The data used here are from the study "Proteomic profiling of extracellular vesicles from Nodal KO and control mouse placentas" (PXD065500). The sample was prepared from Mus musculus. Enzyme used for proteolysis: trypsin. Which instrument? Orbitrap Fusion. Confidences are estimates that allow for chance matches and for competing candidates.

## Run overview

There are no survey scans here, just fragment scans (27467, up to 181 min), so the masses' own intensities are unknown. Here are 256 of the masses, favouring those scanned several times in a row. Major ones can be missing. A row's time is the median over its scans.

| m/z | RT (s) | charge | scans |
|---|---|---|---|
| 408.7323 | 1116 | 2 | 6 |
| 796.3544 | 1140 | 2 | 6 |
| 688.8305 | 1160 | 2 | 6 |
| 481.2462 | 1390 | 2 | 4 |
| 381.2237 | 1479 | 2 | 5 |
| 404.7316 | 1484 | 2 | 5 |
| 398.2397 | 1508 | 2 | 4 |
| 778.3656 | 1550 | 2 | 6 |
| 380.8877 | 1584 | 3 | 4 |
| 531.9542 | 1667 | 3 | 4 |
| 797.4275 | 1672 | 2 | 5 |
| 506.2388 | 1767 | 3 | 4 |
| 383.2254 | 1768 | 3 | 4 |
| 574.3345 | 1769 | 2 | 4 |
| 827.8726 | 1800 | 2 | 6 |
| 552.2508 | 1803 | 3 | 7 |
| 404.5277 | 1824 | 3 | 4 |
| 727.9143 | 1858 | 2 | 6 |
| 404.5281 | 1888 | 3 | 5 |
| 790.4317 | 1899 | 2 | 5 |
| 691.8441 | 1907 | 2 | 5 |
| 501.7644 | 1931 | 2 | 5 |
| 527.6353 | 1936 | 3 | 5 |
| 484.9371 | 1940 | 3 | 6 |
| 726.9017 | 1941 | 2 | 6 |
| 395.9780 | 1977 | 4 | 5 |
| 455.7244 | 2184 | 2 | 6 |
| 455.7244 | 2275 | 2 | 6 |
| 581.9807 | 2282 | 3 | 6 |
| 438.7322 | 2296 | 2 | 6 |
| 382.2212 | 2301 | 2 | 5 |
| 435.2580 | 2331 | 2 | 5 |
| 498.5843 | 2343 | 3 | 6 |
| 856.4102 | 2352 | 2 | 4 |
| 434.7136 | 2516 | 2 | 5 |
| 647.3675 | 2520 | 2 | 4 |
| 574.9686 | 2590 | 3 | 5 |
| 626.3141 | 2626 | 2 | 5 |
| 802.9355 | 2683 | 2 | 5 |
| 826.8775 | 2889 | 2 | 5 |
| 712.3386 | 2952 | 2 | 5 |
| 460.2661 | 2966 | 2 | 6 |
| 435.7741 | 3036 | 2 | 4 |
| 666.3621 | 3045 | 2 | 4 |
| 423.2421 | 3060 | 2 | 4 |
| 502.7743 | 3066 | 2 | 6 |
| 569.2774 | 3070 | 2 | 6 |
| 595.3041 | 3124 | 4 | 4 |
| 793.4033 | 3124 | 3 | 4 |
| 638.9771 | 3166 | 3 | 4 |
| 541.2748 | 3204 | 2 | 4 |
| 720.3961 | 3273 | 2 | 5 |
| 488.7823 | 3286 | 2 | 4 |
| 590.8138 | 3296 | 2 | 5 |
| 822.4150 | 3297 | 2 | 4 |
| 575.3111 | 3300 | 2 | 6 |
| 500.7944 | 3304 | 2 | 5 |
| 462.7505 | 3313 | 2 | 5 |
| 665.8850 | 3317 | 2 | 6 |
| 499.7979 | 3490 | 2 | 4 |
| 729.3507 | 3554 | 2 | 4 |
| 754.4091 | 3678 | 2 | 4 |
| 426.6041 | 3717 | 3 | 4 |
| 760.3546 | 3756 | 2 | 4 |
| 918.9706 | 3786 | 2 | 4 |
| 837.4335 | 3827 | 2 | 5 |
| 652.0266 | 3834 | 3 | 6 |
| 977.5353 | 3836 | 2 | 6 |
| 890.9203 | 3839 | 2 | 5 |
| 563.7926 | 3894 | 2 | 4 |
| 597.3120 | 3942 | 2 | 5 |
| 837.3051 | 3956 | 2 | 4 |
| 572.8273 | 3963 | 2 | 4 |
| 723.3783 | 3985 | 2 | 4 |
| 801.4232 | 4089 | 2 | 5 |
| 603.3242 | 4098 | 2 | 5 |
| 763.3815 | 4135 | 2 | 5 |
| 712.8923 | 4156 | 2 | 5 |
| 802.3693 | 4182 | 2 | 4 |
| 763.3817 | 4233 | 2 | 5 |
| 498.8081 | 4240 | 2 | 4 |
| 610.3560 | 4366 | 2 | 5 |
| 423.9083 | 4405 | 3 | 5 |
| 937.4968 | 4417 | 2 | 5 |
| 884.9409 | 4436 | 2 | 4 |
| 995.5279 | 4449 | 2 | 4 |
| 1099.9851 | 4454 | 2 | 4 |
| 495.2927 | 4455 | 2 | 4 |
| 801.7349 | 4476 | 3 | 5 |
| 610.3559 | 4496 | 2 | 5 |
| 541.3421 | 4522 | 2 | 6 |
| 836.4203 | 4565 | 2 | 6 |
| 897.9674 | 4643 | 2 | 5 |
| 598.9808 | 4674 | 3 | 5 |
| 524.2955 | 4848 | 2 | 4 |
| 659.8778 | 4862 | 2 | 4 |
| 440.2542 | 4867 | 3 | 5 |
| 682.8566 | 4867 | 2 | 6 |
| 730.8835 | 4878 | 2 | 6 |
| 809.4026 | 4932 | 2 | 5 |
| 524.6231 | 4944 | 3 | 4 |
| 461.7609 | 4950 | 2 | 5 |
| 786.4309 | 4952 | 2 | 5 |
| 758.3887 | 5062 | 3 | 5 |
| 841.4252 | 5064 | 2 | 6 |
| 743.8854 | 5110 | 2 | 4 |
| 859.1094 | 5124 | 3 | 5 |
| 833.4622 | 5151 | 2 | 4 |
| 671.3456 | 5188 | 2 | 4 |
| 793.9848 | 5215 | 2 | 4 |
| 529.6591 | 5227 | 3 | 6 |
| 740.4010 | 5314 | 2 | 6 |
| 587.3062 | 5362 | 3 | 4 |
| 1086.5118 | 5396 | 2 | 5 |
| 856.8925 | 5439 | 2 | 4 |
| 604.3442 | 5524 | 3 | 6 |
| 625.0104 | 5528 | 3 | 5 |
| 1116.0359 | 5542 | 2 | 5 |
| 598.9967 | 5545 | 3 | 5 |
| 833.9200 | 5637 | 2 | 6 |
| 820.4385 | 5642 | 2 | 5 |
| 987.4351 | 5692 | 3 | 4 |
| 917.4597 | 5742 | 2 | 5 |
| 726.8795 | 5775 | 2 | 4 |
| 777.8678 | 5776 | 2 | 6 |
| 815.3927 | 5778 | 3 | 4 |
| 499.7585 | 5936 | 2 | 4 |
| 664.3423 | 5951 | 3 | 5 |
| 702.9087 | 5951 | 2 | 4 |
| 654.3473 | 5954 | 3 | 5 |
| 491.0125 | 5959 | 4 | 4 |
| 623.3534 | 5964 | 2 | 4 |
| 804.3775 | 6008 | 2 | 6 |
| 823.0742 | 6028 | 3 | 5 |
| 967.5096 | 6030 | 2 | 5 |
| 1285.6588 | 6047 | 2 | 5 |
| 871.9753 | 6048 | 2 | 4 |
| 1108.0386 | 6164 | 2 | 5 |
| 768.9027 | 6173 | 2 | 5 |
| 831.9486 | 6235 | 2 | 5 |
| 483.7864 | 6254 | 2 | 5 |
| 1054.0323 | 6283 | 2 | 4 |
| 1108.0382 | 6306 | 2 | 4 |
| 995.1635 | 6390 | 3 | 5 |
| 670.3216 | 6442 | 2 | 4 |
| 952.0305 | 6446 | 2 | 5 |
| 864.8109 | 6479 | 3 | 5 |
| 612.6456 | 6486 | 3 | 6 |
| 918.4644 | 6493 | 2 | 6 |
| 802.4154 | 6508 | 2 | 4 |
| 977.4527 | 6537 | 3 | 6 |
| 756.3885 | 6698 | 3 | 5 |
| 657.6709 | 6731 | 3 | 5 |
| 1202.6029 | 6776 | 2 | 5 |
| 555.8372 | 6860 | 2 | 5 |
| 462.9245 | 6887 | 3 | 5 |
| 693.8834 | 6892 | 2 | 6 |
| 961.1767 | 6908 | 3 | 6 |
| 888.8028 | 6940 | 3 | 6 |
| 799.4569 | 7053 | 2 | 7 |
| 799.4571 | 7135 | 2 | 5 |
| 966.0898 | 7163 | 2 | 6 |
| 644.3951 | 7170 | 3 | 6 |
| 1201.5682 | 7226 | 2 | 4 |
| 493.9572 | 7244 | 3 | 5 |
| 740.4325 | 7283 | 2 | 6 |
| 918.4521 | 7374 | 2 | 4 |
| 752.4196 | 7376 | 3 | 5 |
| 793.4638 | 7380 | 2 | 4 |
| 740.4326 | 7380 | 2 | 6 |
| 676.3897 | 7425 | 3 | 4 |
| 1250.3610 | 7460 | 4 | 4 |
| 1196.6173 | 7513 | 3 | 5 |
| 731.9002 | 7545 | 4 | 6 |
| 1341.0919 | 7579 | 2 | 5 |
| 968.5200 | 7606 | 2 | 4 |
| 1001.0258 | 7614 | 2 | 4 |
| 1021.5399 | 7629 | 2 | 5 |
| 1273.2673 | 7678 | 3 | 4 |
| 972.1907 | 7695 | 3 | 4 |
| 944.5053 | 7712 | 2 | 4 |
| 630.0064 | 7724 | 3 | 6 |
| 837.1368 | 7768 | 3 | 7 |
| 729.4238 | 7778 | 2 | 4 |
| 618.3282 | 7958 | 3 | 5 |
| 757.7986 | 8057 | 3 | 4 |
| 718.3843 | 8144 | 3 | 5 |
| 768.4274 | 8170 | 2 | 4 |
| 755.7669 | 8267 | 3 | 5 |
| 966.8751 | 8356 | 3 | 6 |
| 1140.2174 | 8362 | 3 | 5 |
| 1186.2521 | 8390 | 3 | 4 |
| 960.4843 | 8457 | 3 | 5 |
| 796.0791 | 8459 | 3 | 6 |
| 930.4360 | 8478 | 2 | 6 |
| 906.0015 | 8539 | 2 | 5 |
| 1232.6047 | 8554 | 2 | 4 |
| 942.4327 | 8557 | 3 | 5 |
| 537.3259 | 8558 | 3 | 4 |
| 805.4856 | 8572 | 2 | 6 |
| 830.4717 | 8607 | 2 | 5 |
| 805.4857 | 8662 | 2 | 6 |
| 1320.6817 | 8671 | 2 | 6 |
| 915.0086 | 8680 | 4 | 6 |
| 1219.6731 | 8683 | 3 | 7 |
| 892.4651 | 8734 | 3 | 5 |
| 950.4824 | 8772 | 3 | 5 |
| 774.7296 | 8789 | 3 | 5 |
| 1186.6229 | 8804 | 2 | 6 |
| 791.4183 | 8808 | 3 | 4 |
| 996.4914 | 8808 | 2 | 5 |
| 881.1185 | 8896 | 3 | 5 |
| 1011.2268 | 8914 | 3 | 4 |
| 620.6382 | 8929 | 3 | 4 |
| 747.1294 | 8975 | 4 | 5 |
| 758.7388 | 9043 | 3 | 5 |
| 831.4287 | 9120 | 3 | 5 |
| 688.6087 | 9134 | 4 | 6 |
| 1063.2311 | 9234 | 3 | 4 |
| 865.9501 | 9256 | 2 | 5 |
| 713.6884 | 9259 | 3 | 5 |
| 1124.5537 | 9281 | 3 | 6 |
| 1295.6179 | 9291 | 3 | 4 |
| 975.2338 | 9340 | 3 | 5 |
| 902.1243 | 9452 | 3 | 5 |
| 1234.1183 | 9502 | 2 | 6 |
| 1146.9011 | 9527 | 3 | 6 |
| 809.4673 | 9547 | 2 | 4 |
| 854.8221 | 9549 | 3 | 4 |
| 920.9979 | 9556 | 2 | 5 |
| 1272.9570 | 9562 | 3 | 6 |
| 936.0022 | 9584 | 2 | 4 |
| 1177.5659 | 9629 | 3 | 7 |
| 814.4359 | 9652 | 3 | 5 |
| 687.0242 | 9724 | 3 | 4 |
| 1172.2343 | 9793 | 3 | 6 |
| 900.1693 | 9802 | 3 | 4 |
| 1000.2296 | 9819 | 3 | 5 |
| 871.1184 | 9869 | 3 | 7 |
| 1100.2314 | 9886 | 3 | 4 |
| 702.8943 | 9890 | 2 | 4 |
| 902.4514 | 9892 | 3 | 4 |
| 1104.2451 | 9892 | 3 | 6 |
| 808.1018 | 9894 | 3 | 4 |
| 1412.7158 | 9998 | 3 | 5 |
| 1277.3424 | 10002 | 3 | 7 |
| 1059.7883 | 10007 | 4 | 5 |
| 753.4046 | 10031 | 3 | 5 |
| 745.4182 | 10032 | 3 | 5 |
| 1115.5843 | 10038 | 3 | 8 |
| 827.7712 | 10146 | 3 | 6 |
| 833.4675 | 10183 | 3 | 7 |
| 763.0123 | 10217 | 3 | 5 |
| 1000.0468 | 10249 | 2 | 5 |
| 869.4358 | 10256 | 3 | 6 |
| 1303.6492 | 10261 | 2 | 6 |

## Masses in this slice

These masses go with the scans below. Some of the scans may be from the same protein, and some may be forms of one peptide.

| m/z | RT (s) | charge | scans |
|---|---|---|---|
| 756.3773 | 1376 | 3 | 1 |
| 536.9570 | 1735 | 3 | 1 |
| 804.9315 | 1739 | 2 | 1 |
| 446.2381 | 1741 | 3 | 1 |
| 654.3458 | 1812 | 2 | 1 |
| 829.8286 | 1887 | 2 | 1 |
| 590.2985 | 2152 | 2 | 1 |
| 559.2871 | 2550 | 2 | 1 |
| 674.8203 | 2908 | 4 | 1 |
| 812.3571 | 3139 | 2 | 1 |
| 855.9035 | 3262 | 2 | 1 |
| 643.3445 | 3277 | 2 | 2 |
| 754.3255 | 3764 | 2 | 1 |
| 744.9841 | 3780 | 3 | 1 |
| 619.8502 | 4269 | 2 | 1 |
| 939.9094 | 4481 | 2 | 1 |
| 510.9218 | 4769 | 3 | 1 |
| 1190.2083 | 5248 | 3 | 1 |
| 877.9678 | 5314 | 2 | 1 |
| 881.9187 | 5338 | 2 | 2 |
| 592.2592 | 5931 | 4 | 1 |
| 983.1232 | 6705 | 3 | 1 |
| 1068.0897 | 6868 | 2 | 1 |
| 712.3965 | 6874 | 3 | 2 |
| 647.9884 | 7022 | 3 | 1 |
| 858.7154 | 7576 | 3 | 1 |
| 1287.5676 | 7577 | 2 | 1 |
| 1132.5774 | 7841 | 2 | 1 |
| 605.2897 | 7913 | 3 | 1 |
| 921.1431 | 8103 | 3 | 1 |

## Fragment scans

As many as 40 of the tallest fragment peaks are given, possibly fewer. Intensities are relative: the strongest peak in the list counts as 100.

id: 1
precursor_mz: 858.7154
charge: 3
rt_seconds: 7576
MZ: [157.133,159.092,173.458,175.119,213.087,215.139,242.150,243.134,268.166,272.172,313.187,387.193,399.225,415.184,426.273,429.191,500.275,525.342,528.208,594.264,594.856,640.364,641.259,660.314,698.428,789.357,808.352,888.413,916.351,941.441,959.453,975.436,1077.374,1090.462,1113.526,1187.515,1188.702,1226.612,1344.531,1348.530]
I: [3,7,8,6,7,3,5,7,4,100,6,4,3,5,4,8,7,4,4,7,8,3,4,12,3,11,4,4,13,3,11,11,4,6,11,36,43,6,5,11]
Possible identities:
1) ALGALVDSC[+58.0055]APGLC[+58.0055]PDWESWDPR (90%)
Fragment annotation:
157.133: a2
159.092: immonium W
175.119: y1
213.087: internal-PD
242.150: b3
268.166: internal-PGL
272.172: y2
313.187: b4
399.225: internal-ALVD
426.273: b5
525.342: b6
528.208: internal-PDWE
594.264: y9++
640.364: b7
641.259: internal-PGLC[+58.0055]PD
660.314: y5
789.357: y6
808.352: y13++
888.413: b9
941.441: b10-H2O
959.453: b10
975.436: y7
1090.462: y8
1113.526: b12
1187.515: y9
1226.612: b13
1348.530: y10

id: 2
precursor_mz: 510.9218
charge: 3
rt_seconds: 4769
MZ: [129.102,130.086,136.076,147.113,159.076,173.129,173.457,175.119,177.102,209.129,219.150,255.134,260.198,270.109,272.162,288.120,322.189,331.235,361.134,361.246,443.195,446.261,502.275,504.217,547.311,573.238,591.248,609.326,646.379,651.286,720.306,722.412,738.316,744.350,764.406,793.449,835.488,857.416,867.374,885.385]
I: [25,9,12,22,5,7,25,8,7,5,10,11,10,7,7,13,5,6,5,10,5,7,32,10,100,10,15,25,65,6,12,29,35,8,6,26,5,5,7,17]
Possible identities:
1) DKMESFFVGETLK (99%)
Fragment annotation:
129.102: y1-H2O
130.086: y1-NH3
147.113: y1
260.198: y2
270.109: internal-GET-H2O
288.120: internal-GET
361.246: y3
443.195: b7++
504.217: b4
547.311: y5
573.238: b5-H2O
591.248: b5
646.379: y6
720.306: b6-H2O
738.316: b6
793.449: y7
867.374: b7-H2O
885.385: b7

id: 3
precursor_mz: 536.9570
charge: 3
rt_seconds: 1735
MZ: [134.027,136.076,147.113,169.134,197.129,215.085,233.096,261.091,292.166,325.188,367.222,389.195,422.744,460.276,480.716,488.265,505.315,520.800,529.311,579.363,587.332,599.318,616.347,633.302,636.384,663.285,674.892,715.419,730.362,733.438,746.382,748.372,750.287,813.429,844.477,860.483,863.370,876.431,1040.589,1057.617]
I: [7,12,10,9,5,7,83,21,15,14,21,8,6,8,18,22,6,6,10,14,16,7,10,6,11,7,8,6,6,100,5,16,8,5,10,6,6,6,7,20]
Possible identities:
1) C[+58.0055]VYKPVQPGPHVVK (90%)
Fragment annotation:
134.027: a1
136.076: immonium Y
147.113: y1
169.134: internal-PV-CO
197.129: internal-PV
233.096: a2
261.091: b2
292.166: internal-YK
325.188: internal-PVQ
367.222: y7++
389.195: internal-PGPH
488.265: internal-PGPHV
520.800: y10-NH3++
529.311: y10++
579.363: y5
587.332: internal-PGPHVV
636.384: y6
674.892: y12++
730.362: b6-H2O
733.438: y7
748.372: b6
844.477: y8-NH3
876.431: b7
1040.589: y10-NH3
1057.617: y10

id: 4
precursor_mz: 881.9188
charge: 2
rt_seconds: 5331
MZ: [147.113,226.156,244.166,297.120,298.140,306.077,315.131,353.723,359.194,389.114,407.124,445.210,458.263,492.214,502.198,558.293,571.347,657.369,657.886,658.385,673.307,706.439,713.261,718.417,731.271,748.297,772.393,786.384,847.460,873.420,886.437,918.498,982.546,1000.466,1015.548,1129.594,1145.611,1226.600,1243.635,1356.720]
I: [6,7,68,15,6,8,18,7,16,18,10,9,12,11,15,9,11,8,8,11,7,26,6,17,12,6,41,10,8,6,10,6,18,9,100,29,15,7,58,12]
Possible identities:
1) SGC[+58.0055]TINNPAEFIVDPK (90%)
Fragment annotation:
147.113: y1
226.156: y2-H2O
244.166: y2
298.140: internal-PAE
306.077: b3
359.194: y3
389.114: b4-H2O
407.124: b4
445.210: internal-PAEF
458.263: y4
502.198: b5-H2O
558.293: internal-PAEFI
571.347: y5
657.369: internal-PAEFIV
718.417: y6
731.271: b7-NH3
748.297: b7
847.460: y7
918.498: y8
1015.548: y9
1129.594: y10
1226.600: y11-NH3
1243.635: y11
1356.720: y12

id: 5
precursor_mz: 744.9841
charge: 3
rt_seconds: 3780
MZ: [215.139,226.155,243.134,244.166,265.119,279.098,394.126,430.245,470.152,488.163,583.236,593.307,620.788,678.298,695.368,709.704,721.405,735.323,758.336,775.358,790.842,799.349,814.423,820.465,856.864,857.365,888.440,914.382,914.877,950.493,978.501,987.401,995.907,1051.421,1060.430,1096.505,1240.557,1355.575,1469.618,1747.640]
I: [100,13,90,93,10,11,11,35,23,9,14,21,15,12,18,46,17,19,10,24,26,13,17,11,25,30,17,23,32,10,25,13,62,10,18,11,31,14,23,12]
Possible identities:
1) IEYDDQNDGSC[+58.0055]DVKYWPK (90%)
Fragment annotation:
215.139: a2
226.155: y2-H2O
243.134: b2
244.166: y2
279.098: internal-YD
394.126: internal-YDD
430.245: y3
593.307: y4
620.788: y10++
678.298: y11++
721.405: y5
735.323: y12++
790.842: y13-NH3++
799.349: y13++
820.465: y6
856.864: y14++
857.365: y14++ iso1
914.382: y15++
914.877: y15++ iso1
987.401: y16-NH3++
995.907: y16++
1051.421: y17-H2O++
1060.430: y17++
1096.505: y8
1240.557: y10
1355.575: y11
1469.618: y12

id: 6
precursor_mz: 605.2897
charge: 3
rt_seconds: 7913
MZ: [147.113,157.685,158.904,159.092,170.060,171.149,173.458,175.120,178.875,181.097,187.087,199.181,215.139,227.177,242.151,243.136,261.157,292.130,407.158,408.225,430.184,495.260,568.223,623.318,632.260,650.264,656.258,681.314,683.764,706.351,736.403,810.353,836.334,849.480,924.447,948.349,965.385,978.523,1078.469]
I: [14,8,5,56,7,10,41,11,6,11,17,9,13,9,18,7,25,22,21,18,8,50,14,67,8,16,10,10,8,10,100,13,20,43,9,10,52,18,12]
Possible identities:
1) YQDWGWEILQSFNK (99%)
Fragment annotation:
147.113: y1
159.092: immonium W
199.181: internal-IL-CO
215.139: internal-EI-CO
227.177: internal-IL
242.151: internal-LQ
243.136: internal-EI
261.157: y2
292.130: b2
407.158: b3
408.225: y3
430.184: internal-WGW
495.260: y4
623.318: y5
650.264: b5
736.403: y6
836.334: b6
849.480: y7
948.349: b7-NH3
965.385: b7
978.523: y8
1078.469: b8

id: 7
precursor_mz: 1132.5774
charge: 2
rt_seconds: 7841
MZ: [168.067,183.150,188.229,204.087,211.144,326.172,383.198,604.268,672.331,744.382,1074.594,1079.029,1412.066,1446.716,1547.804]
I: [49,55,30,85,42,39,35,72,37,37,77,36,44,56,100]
Possible identities:
1) FEQQALTGDSLPSLVC[+58.0055]VITGK (60%)
Fragment annotation:
604.268: b5
1074.594: y10
1446.716: y14
1547.804: y15

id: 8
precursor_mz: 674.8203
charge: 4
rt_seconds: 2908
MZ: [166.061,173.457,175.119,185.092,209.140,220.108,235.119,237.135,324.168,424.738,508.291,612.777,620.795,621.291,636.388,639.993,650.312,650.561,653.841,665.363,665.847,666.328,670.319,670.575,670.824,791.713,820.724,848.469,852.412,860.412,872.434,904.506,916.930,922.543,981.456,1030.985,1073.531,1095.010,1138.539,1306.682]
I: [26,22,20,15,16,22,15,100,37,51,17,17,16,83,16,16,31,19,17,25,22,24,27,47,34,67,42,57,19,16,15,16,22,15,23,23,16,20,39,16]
Possible identities:
1) VHSPSGAVEEC[+58.0055]HVSELEPDKYAVR (90%)
Fragment annotation:
175.119: y1
185.092: internal-SP
209.140: a2
237.135: b2
324.168: b3
424.738: y7++
508.291: y4
636.388: y5
653.841: y11++
670.319: prec-H2O++++
670.575: prec-NH3++++
670.824: prec-NH3++++ iso1
791.713: y21+++
820.724: y22+++
848.469: y7
852.412: y14++
916.930: y15++
981.456: y16++
1095.010: b20++
1138.539: y20++
1306.682: y11

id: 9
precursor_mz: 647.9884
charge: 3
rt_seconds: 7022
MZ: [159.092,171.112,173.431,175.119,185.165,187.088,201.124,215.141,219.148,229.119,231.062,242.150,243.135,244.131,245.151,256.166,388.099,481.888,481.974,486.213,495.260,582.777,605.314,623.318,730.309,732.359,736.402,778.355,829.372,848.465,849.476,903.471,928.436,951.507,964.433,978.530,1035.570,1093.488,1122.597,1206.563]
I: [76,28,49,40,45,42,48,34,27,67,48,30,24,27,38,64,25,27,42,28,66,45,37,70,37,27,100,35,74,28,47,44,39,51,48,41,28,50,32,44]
Against scan 6, the neutral mass is about 128.10 Da heavier. The peaks in common include scan 6's y4, y5, y6 and y8. Shifted by that mass: that scan's b5 to 778.355 (b6 here), b6 to 964.433 (b7 here), b7 to 1093.488 (b8 here), b8 to 1206.563 (b9 here).
Possible identities:
1) KYQDWGWEILQSFNK (90%)
Fragment annotation:
159.092: immonium W
244.131: y2-NH3
495.260: y4
623.318: y5
736.402: y6
778.355: b6
964.433: b7
978.530: y8
1093.488: b8
1206.563: b9

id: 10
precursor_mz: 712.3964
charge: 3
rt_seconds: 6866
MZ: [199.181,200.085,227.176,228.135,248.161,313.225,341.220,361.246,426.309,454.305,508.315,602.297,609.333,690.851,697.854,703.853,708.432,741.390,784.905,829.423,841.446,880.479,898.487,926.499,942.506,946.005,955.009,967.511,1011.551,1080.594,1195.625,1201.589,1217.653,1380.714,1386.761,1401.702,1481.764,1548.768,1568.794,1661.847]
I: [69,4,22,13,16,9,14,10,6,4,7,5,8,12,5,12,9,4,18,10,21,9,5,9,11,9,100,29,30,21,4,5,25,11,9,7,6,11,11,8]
Possible identities:
1) ILGGLLSTYHLSGDSLFLTK (99%)
Fragment annotation:
199.181: a2
227.176: b2
228.135: internal-LGG
248.161: y2
313.225: a4
341.220: b4
361.246: y3
426.309: a5
454.305: b5
508.315: y4
609.333: y11++
708.432: y6
741.390: y13++
784.905: y14++
841.446: y15++
880.479: y8
926.499: y17++
946.005: y18-H2O++
955.009: y18++
967.511: y9
1011.551: y19++
1080.594: y10
1217.653: y11
1380.714: y12
1481.764: y13
1568.794: y14

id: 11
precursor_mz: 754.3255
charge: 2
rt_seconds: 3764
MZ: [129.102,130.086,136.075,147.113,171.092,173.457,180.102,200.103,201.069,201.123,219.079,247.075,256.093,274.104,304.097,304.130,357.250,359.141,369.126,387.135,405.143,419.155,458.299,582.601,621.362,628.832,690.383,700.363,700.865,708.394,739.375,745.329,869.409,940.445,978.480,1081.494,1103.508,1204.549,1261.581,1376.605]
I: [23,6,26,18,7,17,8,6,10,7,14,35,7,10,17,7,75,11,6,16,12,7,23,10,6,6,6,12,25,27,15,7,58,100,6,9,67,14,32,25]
Possible identities:
1) MDGTYAC[+58.0055]SYTPLK (90%)
Fragment annotation:
129.102: y1-H2O
130.086: y1-NH3
136.075: immonium Y
147.113: y1
219.079: a2
247.075: b2
256.093: internal-DGT-H2O
274.104: internal-DGT
304.097: b3
357.250: y3
387.135: b4-H2O
405.143: b4
458.299: y4
621.362: y5
690.383: y6-H2O
708.394: y6
869.409: y7
940.445: y8
1103.508: y9
1204.549: y10
1261.581: y11
1376.605: y12

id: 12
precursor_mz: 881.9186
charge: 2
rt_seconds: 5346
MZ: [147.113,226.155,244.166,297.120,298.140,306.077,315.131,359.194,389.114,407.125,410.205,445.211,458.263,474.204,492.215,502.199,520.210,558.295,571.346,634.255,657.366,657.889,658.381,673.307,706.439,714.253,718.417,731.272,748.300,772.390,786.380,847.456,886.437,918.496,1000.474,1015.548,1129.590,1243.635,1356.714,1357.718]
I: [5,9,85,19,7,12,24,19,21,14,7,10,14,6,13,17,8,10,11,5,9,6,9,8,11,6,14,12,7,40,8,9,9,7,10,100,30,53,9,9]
The same precursor as scan 4 and at about the same time. Recurring here: scan 4's y5, y6, y7, y8, y9, y10, y11 and y12.
Possible identities:
1) SGC[+58.0055]TINNPAEFIVDPK (90%)
Fragment annotation:
147.113: y1
226.155: y2-H2O
244.166: y2
298.140: internal-PAE
306.077: b3
359.194: y3
389.114: b4-H2O
407.125: b4
445.211: internal-PAEF
458.263: y4
492.215: a5
502.199: b5-H2O
520.210: b5
558.295: internal-PAEFI
571.346: y5
634.255: b6
657.366: internal-PAEFIV
718.417: y6
731.272: b7-NH3
748.300: b7
847.456: y7
918.496: y8
1015.548: y9
1129.590: y10
1243.635: y11
1356.714: y12
1357.718: y12 iso1

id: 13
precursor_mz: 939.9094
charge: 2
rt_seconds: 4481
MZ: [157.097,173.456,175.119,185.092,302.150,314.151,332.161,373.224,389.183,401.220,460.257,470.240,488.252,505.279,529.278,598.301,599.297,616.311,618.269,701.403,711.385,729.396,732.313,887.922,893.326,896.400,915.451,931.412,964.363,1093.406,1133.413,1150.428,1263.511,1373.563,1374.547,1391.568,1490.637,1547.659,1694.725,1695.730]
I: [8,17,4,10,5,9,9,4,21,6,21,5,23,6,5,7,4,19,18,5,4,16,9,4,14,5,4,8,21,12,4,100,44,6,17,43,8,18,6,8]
Possible identities:
1) SPFGVQIGEAC[+58.0055]NPNAC[+58.0055]R (90%)
Fragment annotation:
157.097: a2
175.119: y1
185.092: b2
302.150: internal-PFG
314.151: b3-H2O
332.161: b3
389.183: b4
401.220: internal-PFGV
460.257: a5
470.240: b5-H2O
488.252: b5
529.278: internal-PFGVQ
598.301: b6-H2O
599.297: b6-H2O iso1
616.311: b6
618.269: y5
701.403: a7
711.385: b7-H2O
729.396: b7
732.313: y6
893.326: y7
896.400: y16++
915.451: b9
964.363: y8
1093.406: y9
1150.428: y10
1263.511: y11
1373.563: y12-H2O
1374.547: y12-NH3
1391.568: y12
1490.637: y13
1547.659: y14
1694.725: y15
1695.730: y15 iso1

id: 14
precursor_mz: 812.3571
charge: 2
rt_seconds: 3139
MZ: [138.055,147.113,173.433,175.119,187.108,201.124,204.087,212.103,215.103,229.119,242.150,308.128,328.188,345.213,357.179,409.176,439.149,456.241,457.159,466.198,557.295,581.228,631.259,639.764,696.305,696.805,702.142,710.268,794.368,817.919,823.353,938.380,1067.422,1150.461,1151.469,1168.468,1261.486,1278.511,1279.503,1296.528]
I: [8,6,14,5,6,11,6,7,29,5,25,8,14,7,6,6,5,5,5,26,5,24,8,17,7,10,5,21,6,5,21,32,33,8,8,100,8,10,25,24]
Possible identities:
1) VDIQTEDLEDGTC[+58.0055]K (90%)
Fragment annotation:
147.113: y1
187.108: a2
201.124: internal-DI-CO
215.103: b2
229.119: internal-DI
242.150: internal-IQ
308.128: y2
328.188: b3
357.179: internal-DIQ
409.176: y3
466.198: y4
557.295: b5
581.228: y5
639.764: y11-H2O++
696.305: y12-H2O++
696.805: y12-H2O++ iso1
710.268: y6
823.353: y7
938.380: y8
1067.422: y9
1150.461: y10-H2O
1151.469: y10-H2O iso1
1168.468: y10
1278.511: y11-H2O
1279.503: y11-NH3
1296.528: y11

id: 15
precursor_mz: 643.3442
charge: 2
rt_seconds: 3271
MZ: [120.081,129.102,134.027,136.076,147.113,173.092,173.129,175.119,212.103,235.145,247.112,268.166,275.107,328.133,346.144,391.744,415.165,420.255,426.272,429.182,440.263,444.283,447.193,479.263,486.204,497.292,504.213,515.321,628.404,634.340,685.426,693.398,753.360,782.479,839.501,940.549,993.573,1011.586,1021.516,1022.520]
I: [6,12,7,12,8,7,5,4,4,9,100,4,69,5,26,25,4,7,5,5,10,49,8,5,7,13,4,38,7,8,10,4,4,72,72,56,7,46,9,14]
Possible identities:
1) C[+58.0055]LATGPGIAPTVK (90%)
Fragment annotation:
129.102: y1-H2O
134.027: a1
147.113: y1
173.092: internal-AT
212.103: internal-GPG
247.112: a2
268.166: internal-PGI
275.107: b2
328.133: b3-H2O
346.144: b3
391.744: y8++
420.255: y9++
426.272: y4-H2O
429.182: b4-H2O
444.283: y4
447.193: b4
486.204: b5-H2O
504.213: b5
515.321: y5
628.404: y6
634.340: prec-H2O++
685.426: y7
753.360: b8-H2O
782.479: y8
839.501: y9
940.549: y10
993.573: y11-H2O
1011.586: y11

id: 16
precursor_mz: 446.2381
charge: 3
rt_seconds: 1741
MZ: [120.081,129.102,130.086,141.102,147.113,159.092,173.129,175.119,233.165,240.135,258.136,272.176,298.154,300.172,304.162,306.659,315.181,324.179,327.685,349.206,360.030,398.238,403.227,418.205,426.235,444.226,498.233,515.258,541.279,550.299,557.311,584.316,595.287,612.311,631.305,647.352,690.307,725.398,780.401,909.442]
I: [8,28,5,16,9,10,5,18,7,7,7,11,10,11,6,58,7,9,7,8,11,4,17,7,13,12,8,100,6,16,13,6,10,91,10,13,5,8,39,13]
Possible identities:
1) IWKEPAPPNER (99%)
Fragment annotation:
159.092: immonium W
175.119: y1
258.136: y4++
272.176: a2
300.172: b2
304.162: y2
306.659: y5++
315.181: internal-WK
327.685: b5++
418.205: y3
426.235: internal-KEPA
444.226: internal-WKE
498.233: y4-NH3
515.258: y4
541.279: internal-WKEP
557.311: b4
595.287: y5-NH3
612.311: y5
725.398: b6
780.401: y7
909.442: y8

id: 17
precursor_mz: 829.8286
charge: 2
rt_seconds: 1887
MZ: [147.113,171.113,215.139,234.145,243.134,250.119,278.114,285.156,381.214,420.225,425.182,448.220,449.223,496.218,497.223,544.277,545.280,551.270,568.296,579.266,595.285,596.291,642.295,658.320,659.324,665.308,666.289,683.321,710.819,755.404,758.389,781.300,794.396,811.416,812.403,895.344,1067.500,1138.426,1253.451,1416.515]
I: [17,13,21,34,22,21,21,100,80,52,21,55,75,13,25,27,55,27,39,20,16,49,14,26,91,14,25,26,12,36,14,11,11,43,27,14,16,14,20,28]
Compared with scan 5, the neutral mass is about 574.29 Da lighter. Recurring here: that scan's b2. Shifted by that mass: scan 5's y5 to 147.113 (y1 here), y11 to 781.300 (y7 here), y12 to 895.344 (y8 here).
Possible identities:
1) IEYDDQNDGSC[+58.0055]DVK (90%)
Fragment annotation:
147.113: y1
215.139: a2
243.134: b2
781.300: y7
895.344: y8
1138.426: y10
1253.451: y11
1416.515: y12

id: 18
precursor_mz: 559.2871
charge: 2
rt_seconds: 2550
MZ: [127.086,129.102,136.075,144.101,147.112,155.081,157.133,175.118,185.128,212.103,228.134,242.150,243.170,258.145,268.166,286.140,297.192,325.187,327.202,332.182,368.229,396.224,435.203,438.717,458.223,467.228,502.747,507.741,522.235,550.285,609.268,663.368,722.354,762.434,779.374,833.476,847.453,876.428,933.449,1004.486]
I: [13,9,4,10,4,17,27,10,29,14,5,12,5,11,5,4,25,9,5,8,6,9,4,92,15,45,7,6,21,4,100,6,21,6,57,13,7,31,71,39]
Possible identities:
1) IAGPGLSSC[+58.0055]VR (90%)
Fragment annotation:
127.086: internal-GP-CO
155.081: internal-GP
157.133: a2
175.118: y1
185.128: b2
212.103: internal-GPG
242.150: b3
258.145: internal-GLS
268.166: internal-PGL
325.187: internal-GPGL
368.229: a5
396.224: b5
435.203: y3
438.717: y8++
458.223: y9-H2O++
467.228: y9++
502.747: y10++
522.235: y4
550.285: prec-H2O++
609.268: y5
722.354: y6
779.374: y7
876.428: y8
933.449: y9
1004.486: y10

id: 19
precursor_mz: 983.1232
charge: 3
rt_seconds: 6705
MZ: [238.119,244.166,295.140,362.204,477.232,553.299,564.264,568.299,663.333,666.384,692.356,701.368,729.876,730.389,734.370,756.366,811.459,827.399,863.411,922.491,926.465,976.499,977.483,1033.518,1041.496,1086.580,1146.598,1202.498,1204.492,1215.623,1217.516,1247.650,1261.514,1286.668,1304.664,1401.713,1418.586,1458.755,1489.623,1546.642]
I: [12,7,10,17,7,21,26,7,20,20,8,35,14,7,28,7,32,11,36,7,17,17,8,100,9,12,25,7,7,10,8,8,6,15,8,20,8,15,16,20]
Possible identities:
1) VGEPGILC[+58.0055]VDC[+58.0055]SEAGPGTLGLEAVSDSGAK (90%)
Fragment annotation:
362.204: y4
477.232: y5
553.299: b6
564.264: y6
663.333: y7
666.384: b7
692.356: y15-H2O++
701.368: y15++
729.876: y16++
730.389: y16++ iso1
734.370: y8
827.399: b8
863.411: y9
926.465: b9
976.499: y10
1033.518: y11
1041.496: b10
1146.598: y12
1247.650: y13
1286.668: y14-H2O
1304.664: y14
1401.713: y15
1418.586: b13
1458.755: y16
1489.623: b14
1546.642: b15

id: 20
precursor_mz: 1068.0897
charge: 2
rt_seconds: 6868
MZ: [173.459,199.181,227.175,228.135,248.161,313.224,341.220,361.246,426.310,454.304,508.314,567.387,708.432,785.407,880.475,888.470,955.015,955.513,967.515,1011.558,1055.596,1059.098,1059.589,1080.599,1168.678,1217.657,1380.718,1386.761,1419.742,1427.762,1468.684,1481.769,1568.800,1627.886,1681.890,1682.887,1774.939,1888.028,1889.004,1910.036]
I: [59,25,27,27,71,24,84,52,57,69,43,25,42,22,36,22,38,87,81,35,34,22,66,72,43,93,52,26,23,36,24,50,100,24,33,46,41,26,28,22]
The same neutral mass as scan 10, in a different charge state and at about the same time. Shared peaks include scan 10's y9, y10, y11, y12, y13, y14, y18++ and y19++.
Possible identities:
1) ILGGLLSTYHLSGDSLFLTK (99%)
Fragment annotation:
199.181: a2
227.175: b2
228.135: internal-LGG
248.161: y2
313.224: a4
341.220: b4
361.246: y3
426.310: a5
454.304: b5
508.314: y4
567.387: b6
708.432: y6
880.475: y8
955.015: y18++
967.515: y9
1011.558: y19++
1055.596: b10
1059.098: prec-H2O++
1059.589: prec-NH3++
1080.599: y10
1168.678: b11
1217.657: y11
1380.718: y12
1427.762: b14
1481.769: y13
1568.800: y14
1627.886: b16
1681.890: y15
1682.887: y15 iso1
1774.939: b17
1888.028: b18
1889.004: b18 iso1

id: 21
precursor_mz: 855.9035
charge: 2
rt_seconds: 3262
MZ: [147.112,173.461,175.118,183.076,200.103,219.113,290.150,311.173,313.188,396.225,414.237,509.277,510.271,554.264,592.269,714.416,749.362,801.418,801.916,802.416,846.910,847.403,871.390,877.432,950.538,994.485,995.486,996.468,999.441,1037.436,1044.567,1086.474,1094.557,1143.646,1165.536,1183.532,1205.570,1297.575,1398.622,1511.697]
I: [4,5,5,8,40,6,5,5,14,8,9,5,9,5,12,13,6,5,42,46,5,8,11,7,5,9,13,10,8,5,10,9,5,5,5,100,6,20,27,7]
Possible identities:
1) AQITNPSGASTEC[+58.0055]FVK (90%)
Fragment annotation:
147.112: y1
183.076: b2-NH3
200.103: b2
313.188: b3
396.225: b4-H2O
414.237: b4
510.271: b5-H2O
554.264: y4
592.269: y11++
871.390: y7
999.441: y9
1086.474: y10
1183.532: y11
1297.575: y12
1398.622: y13
1511.697: y14

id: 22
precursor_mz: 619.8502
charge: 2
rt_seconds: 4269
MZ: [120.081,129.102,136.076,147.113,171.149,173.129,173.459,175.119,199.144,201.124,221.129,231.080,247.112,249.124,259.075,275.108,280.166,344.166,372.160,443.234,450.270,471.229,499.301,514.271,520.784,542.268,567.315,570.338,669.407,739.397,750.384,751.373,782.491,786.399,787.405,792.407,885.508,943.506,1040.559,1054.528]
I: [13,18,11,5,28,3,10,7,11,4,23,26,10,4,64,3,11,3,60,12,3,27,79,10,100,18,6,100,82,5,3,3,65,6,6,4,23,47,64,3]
Possible identities:
1) VVPC[+58.0055]LVAPVAGR (90%)
Fragment annotation:
171.149: a2
175.119: y1
199.144: b2
231.080: internal-PC[+58.0055]-CO
247.112: internal-C[+58.0055]L-CO
259.075: internal-PC[+58.0055]
275.108: internal-C[+58.0055]L
372.160: internal-PC[+58.0055]L
471.229: internal-VPC[+58.0055]L
499.301: y5
520.784: y10++
542.268: internal-PC[+58.0055]LVA
570.338: y6
669.407: y7
782.491: y8
943.506: y9
1040.559: y10

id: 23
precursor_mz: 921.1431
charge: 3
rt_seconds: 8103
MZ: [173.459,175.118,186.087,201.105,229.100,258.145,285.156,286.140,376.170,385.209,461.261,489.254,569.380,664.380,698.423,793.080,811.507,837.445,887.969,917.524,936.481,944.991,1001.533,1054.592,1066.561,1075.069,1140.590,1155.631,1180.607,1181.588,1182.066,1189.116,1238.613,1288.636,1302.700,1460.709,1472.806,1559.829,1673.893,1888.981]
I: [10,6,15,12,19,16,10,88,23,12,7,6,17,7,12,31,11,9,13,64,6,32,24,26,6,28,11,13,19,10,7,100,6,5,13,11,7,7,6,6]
Possible identities:
1) DGLVPMFINTNSGLFTHPGVFTLGAR (99%)
Fragment annotation:
175.118: y1
201.105: internal-PM-CO
229.100: internal-PM
258.145: a3
286.140: b3
376.170: internal-PMF
385.209: b4
489.254: internal-PMFI
664.380: y6
837.445: y16++
887.969: y17++
917.524: y9
936.481: y18-NH3++
944.991: y18++
1001.533: y19++
1054.592: y10
1066.561: y20-NH3++
1075.069: y20++
1140.590: y21++
1155.631: y11
1180.607: y22-NH3++
1189.116: y22++
1302.700: y12
1472.806: y14
1559.829: y15
1673.893: y16
1888.981: y18

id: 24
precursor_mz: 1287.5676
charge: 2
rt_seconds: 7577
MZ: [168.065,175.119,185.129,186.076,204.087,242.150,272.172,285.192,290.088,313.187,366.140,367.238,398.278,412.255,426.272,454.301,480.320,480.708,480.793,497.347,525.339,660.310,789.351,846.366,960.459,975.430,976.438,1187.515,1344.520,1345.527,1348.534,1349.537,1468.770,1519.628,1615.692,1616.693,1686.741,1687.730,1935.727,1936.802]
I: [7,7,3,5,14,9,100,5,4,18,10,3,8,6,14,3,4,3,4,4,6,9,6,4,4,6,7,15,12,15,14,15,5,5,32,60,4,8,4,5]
Same neutral mass as scan 1, at another charge and at about the same time. Recurring here: that scan's b6, y1, y2, y5, y6, y7, y9 and y10.
Possible identities:
1) ALGALVDSC[+58.0055]APGLC[+58.0055]PDWESWDPR (90%)
Fragment annotation:
175.119: y1
185.129: b2
242.150: b3
272.172: y2
285.192: a4
313.187: b4
398.278: a5
426.272: b5
497.347: a6
525.339: b6
660.310: y5
789.351: y6
975.430: y7
976.438: y7 iso1
1187.515: y9
1348.534: y10
1349.537: y10 iso1
1615.692: y13
1616.693: y13 iso1
1686.741: y14
1687.730: y14 iso1

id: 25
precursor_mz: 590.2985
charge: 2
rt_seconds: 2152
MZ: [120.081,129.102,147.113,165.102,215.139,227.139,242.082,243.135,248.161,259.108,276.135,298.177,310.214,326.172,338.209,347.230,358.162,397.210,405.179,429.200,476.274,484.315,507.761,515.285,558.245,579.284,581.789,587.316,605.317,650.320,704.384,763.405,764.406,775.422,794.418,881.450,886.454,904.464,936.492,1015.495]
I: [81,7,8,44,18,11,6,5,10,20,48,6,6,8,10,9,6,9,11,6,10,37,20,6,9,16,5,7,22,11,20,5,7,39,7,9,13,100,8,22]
Possible identities:
1) FQEAVEEVTK (99%)
Fragment annotation:
120.081: immonium F
129.102: y1-H2O
147.113: y1
248.161: y2
259.108: b2-NH3
276.135: b2
347.230: y3
358.162: internal-VEE
405.179: b3
429.200: internal-EAVE
476.274: y4
507.761: y9-H2O++
581.789: prec-NH3++
605.317: y5
704.384: y6
775.422: y7
886.454: y8-H2O
904.464: y8

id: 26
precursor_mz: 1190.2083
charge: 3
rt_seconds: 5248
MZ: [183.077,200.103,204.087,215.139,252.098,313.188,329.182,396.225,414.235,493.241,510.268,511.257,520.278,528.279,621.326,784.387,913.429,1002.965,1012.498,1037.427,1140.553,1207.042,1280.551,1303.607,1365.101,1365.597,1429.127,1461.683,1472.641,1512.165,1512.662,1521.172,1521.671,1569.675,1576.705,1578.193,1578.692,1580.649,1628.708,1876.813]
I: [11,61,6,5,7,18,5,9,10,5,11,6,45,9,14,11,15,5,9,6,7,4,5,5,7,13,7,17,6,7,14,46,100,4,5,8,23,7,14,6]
Relative to scan 21, the neutral mass is about 1857.81 Da heavier. Recurring here: that scan's b2, b3 and b4. Moved by the same mass, divided by the ion's charge: that scan's y11++ to 1521.172 (y27++ here).
Possible identities:
1) AQITNPSGASTEC[+58.0055]FVKDNADGTYQVEYTPFEK (90%)
Fragment annotation:
183.077: b2-NH3
200.103: b2
215.139: internal-IT
313.188: b3
329.182: internal-ITN
396.225: b4-H2O
414.235: b4
510.268: b5-H2O
511.257: b5-NH3
520.278: y4
528.279: b5
621.326: y5
784.387: y6
913.429: y7
1002.965: y17++
1012.498: y8
1140.553: y9
1303.607: y10
1365.101: y23++
1365.597: y23++ iso1
1429.127: y25++
1461.683: y12
1472.641: y26++
1512.165: y27-H2O++
1512.662: y27-NH3++
1521.172: y27++
1521.671: y27++ iso1
1569.675: y28-NH3++
1576.705: y13
1578.193: y28++
1578.692: y28++ iso1
1628.708: y29++
1876.813: y16

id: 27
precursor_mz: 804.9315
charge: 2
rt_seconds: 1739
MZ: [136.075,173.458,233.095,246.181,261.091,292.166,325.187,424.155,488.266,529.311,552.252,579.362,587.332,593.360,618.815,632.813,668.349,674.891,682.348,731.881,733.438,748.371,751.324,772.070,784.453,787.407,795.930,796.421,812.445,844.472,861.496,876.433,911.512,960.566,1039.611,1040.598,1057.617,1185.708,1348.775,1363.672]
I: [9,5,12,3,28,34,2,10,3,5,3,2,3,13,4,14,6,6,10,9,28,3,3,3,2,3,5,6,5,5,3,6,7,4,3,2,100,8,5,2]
The same neutral mass as scan 3, in a different charge state and at about the same time. Shared peaks include that scan's b2, b6, b7, y5, y7, y10, y10++ and y12++.
Possible identities:
1) C[+58.0055]VYKPVQPGPHVVK (90%)
Fragment annotation:
136.075: immonium Y
233.095: a2
246.181: y2
261.091: b2
292.166: internal-YK
325.187: internal-PVQ
424.155: b3
488.266: internal-PGPHV
529.311: y10++
552.252: b4
579.362: y5
587.332: internal-PGPHVV
593.360: y11++
632.813: b11++
674.891: y12++
682.348: b12++
731.881: b13++
733.438: y7
748.371: b6
795.930: prec-H2O++
796.421: prec-NH3++
844.472: y8-NH3
861.496: y8
876.433: b7
960.566: y9
1040.598: y10-NH3
1057.617: y10
1185.708: y11
1348.775: y12

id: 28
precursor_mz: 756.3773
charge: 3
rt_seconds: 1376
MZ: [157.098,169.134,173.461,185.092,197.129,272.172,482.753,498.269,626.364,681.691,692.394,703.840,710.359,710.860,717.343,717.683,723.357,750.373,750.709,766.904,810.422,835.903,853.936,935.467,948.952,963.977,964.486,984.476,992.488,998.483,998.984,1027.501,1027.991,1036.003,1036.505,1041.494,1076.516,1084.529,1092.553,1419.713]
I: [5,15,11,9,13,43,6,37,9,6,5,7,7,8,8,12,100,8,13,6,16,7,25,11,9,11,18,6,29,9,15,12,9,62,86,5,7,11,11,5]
Possible identities:
1) VPSGGYSSINNVQNSHKPEPR (99%)
Fragment annotation:
157.098: internal-PS-CO
169.134: a2
185.092: internal-PS
197.129: b2
272.172: y2
482.753: y8++
498.269: y4
626.364: y5
710.359: y12++
710.860: y12++ iso1
723.357: y20+++
750.373: prec-H2O+++
750.709: prec-NH3+++
766.904: y13++
810.422: y14++
853.936: y15++
935.467: y16++
963.977: y17++
964.486: y17++ iso1
992.488: y18++
998.483: b19++
998.984: b19++ iso1
1036.003: y19++
1036.505: y19++ iso1
1084.529: y20++
1092.553: y9
1419.713: y12

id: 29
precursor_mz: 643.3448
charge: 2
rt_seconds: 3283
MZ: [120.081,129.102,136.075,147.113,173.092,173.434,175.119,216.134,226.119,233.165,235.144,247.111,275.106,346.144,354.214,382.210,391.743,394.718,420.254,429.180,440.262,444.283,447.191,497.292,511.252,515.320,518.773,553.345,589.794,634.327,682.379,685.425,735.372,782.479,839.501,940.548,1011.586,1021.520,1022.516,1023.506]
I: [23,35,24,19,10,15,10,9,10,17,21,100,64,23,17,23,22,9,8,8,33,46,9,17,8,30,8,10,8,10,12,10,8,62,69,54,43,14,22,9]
The same precursor as scan 15 and at about the same time. The peaks in common include that scan's y5, y7, y8, y8++, y9, y9++, y10 and y11.
Possible identities:
1) C[+58.0055]LATGPGIAPTVK (90%)
Fragment annotation:
129.102: y1-H2O
147.113: y1
173.092: internal-AT
247.111: a2
275.106: b2
346.144: b3
391.743: y8++
420.254: y9++
429.180: b4-H2O
444.283: y4
447.191: b4
515.320: y5
685.425: y7
782.479: y8
839.501: y9
940.548: y10
1011.586: y11

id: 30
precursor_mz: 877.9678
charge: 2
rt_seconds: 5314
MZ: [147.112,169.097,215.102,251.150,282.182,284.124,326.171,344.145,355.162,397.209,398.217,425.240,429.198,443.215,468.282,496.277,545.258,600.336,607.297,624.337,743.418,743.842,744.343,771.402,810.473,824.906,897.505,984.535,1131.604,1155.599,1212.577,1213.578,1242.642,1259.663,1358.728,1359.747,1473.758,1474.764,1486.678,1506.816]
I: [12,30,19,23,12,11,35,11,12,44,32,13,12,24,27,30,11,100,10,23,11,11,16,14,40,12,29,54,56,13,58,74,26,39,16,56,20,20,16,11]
Possible identities:
1) APLN(+0.98)VQFSSPLPGEAVK (99%)
Fragment annotation:
147.112: y1
169.097: b2
215.102: internal-N(+0.98)V
282.182: b3
284.124: internal-PGE
326.171: internal-PLN(+0.98)
355.162: internal-PGEA
397.209: b4
425.240: internal-PLN(+0.98)V
468.282: a5
496.277: b5
600.336: y6
624.337: b6
743.418: a7
771.402: b7
810.473: y8
897.505: y9
984.535: y10
1131.604: y11
1155.599: b11
1242.642: y12-NH3
1259.663: y12
1358.728: y13
1473.758: y14
1474.764: y14 iso1

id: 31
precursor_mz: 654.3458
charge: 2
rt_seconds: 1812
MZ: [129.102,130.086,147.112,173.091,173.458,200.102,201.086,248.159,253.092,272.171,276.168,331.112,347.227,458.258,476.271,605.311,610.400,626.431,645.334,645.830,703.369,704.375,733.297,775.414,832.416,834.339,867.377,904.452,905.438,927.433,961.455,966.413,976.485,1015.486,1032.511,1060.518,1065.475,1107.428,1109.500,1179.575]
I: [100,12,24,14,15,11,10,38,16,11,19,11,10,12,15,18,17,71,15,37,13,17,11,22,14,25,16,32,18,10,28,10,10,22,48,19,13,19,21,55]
Compared with scan 25, the neutral mass is about 128.09 Da heavier. The peaks in common include scan 25's y1, y2, y3, y4, y5, y6, y7 and y8.
Possible identities:
1) KFQEAVEEVTK (99%)
Fragment annotation:
129.102: y1-H2O
130.086: y1-NH3
147.112: y1
173.091: internal-EA-CO
201.086: internal-EA
248.159: y2
276.168: b2
347.227: y3
458.258: y4-H2O
476.271: y4
605.311: y5
645.334: prec-H2O++
645.830: prec-NH3++
703.369: b6
704.375: y6
775.414: y7
832.416: b7
904.452: y8
961.455: b8
1015.486: y9-NH3
1032.511: y9
1060.518: b9
1179.575: y10

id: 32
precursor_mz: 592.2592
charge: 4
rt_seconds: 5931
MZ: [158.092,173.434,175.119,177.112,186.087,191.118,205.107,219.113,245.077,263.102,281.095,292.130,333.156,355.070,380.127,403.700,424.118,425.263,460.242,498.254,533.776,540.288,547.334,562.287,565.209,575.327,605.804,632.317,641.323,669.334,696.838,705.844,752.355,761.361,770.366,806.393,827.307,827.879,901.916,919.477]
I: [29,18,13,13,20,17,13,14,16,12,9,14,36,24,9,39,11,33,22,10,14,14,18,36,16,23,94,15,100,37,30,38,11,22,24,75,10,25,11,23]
Possible identities:
1) NAFAC[+58.0055]FDEEASGFIHEDHLR (90%)
Fragment annotation:
158.092: a2
175.119: y1
186.087: b2
191.118: internal-AF-CO
219.113: internal-AF
245.077: internal-DE
263.102: internal-FD
292.130: internal-SGF
333.156: b3
380.127: internal-FAC[+58.0055]
403.700: y6++
424.118: internal-C[+58.0055]FD
425.263: y3
460.242: y7++
533.776: y8++
540.288: y4
562.287: y9++
565.209: b5
605.804: y10++
632.317: y11-H2O++
641.323: y11++
669.334: y5
696.838: y12-H2O++
705.844: y12++
761.361: y13-H2O++
770.366: y13++
806.393: y6
827.307: b7
827.879: y14++
919.477: y7

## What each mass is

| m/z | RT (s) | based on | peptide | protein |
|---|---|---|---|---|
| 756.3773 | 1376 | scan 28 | VPSGGYSSINNVQNSHKPEPR | Man1b1 |
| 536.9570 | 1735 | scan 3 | C[+58.0055]VYKPVQPGPHVVK | Flnb |
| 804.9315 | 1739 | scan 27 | C[+58.0055]VYKPVQPGPHVVK | Flnb |
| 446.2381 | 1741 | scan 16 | IWKEPAPPNER | Man1b1 |
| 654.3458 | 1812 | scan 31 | KFQEAVEEVTK | Man1b1 |
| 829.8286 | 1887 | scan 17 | IEYDDQNDGSC[+58.0055]DVK | Flnb |
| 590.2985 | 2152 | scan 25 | FQEAVEEVTK | Man1b1 |
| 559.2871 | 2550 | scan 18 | IAGPGLSSC[+58.0055]VR | Flnb |
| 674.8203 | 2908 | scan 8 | VHSPSGAVEEC[+58.0055]HVSELEPDKYAVR | Flnb |
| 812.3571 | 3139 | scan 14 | VDIQTEDLEDGTC[+58.0055]K | Flnb |
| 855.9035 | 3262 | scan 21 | AQITNPSGASTEC[+58.0055]FVK | Flnb |
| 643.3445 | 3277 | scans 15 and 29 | C[+58.0055]LATGPGIAPTVK | Flnb |
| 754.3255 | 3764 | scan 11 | MDGTYAC[+58.0055]SYTPLK | Flnb |
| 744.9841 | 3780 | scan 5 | IEYDDQNDGSC[+58.0055]DVKYWPK | Flnb |
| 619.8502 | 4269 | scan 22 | VVPC[+58.0055]LVAPVAGR | Flnb |
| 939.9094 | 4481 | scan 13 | SPFGVQIGEAC[+58.0055]NPNAC[+58.0055]R | Flnb |
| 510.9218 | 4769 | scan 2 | DKMESFFVGETLK | Man1b1 |
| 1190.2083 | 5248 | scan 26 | AQITNPSGASTEC[+58.0055]FVKDNADGTYQVEYTPFEK | Flnb |
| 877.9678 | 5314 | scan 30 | APLN(+0.98)VQFSSPLPGEAVK | Flnb |
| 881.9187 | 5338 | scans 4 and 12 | SGC[+58.0055]TINNPAEFIVDPK | Flnb |
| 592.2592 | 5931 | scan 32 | NAFAC[+58.0055]FDEEASGFIHEDHLR | Myl9 |
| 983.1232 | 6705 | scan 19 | VGEPGILC[+58.0055]VDC[+58.0055]SEAGPGTLGLEAVSDSGAK | Flnb |
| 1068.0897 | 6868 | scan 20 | ILGGLLSTYHLSGDSLFLTK | Man1b1 |
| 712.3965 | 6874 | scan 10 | ILGGLLSTYHLSGDSLFLTK | Man1b1 |
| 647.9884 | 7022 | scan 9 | KYQDWGWEILQSFNK | Man1b1 |
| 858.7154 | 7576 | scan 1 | ALGALVDSC[+58.0055]APGLC[+58.0055]PDWESWDPR | Flnb |
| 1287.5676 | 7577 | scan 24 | ALGALVDSC[+58.0055]APGLC[+58.0055]PDWESWDPR | Flnb |
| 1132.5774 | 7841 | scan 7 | FEQQALTGDSLPSLVC[+58.0055]VITGK (uncertain) | Alg1, if the peptide is right |
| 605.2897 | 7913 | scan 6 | YQDWGWEILQSFNK | Man1b1 |
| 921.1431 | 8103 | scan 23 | DGLVPMFINTNSGLFTHPGVFTLGAR | Man1b1 |

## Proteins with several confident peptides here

- Scans 1, 3, 4, 5, 8, 11, 12, 13, 14, 15, 17, 18, 19, 21, 22, 24, 26, 27, 29 and 30: 16 peptides of Filamin-B (Flnb, Q80X90). These scans cover residues 170-192, 416-429, 440-456, 594-611, 658-673, 700-712, 878-894, 988-999, 1148-1177, 1268-1299, 1426-1436, 1617-1629, 2045-2058 and 2323-2346 of its 2602 residues.
- Scans 2, 6, 9, 10, 16, 20, 23, 25, 28 and 31: 9 peptides of Endoplasmic reticulum mannosyl-oligosaccharide 1,2-alpha-mannosidase (Man1b1, A2AJ15). These scans cover residues 198-208, 294-313, 375-385, 395-420, 574-588 and 592-625 of its 658 residues.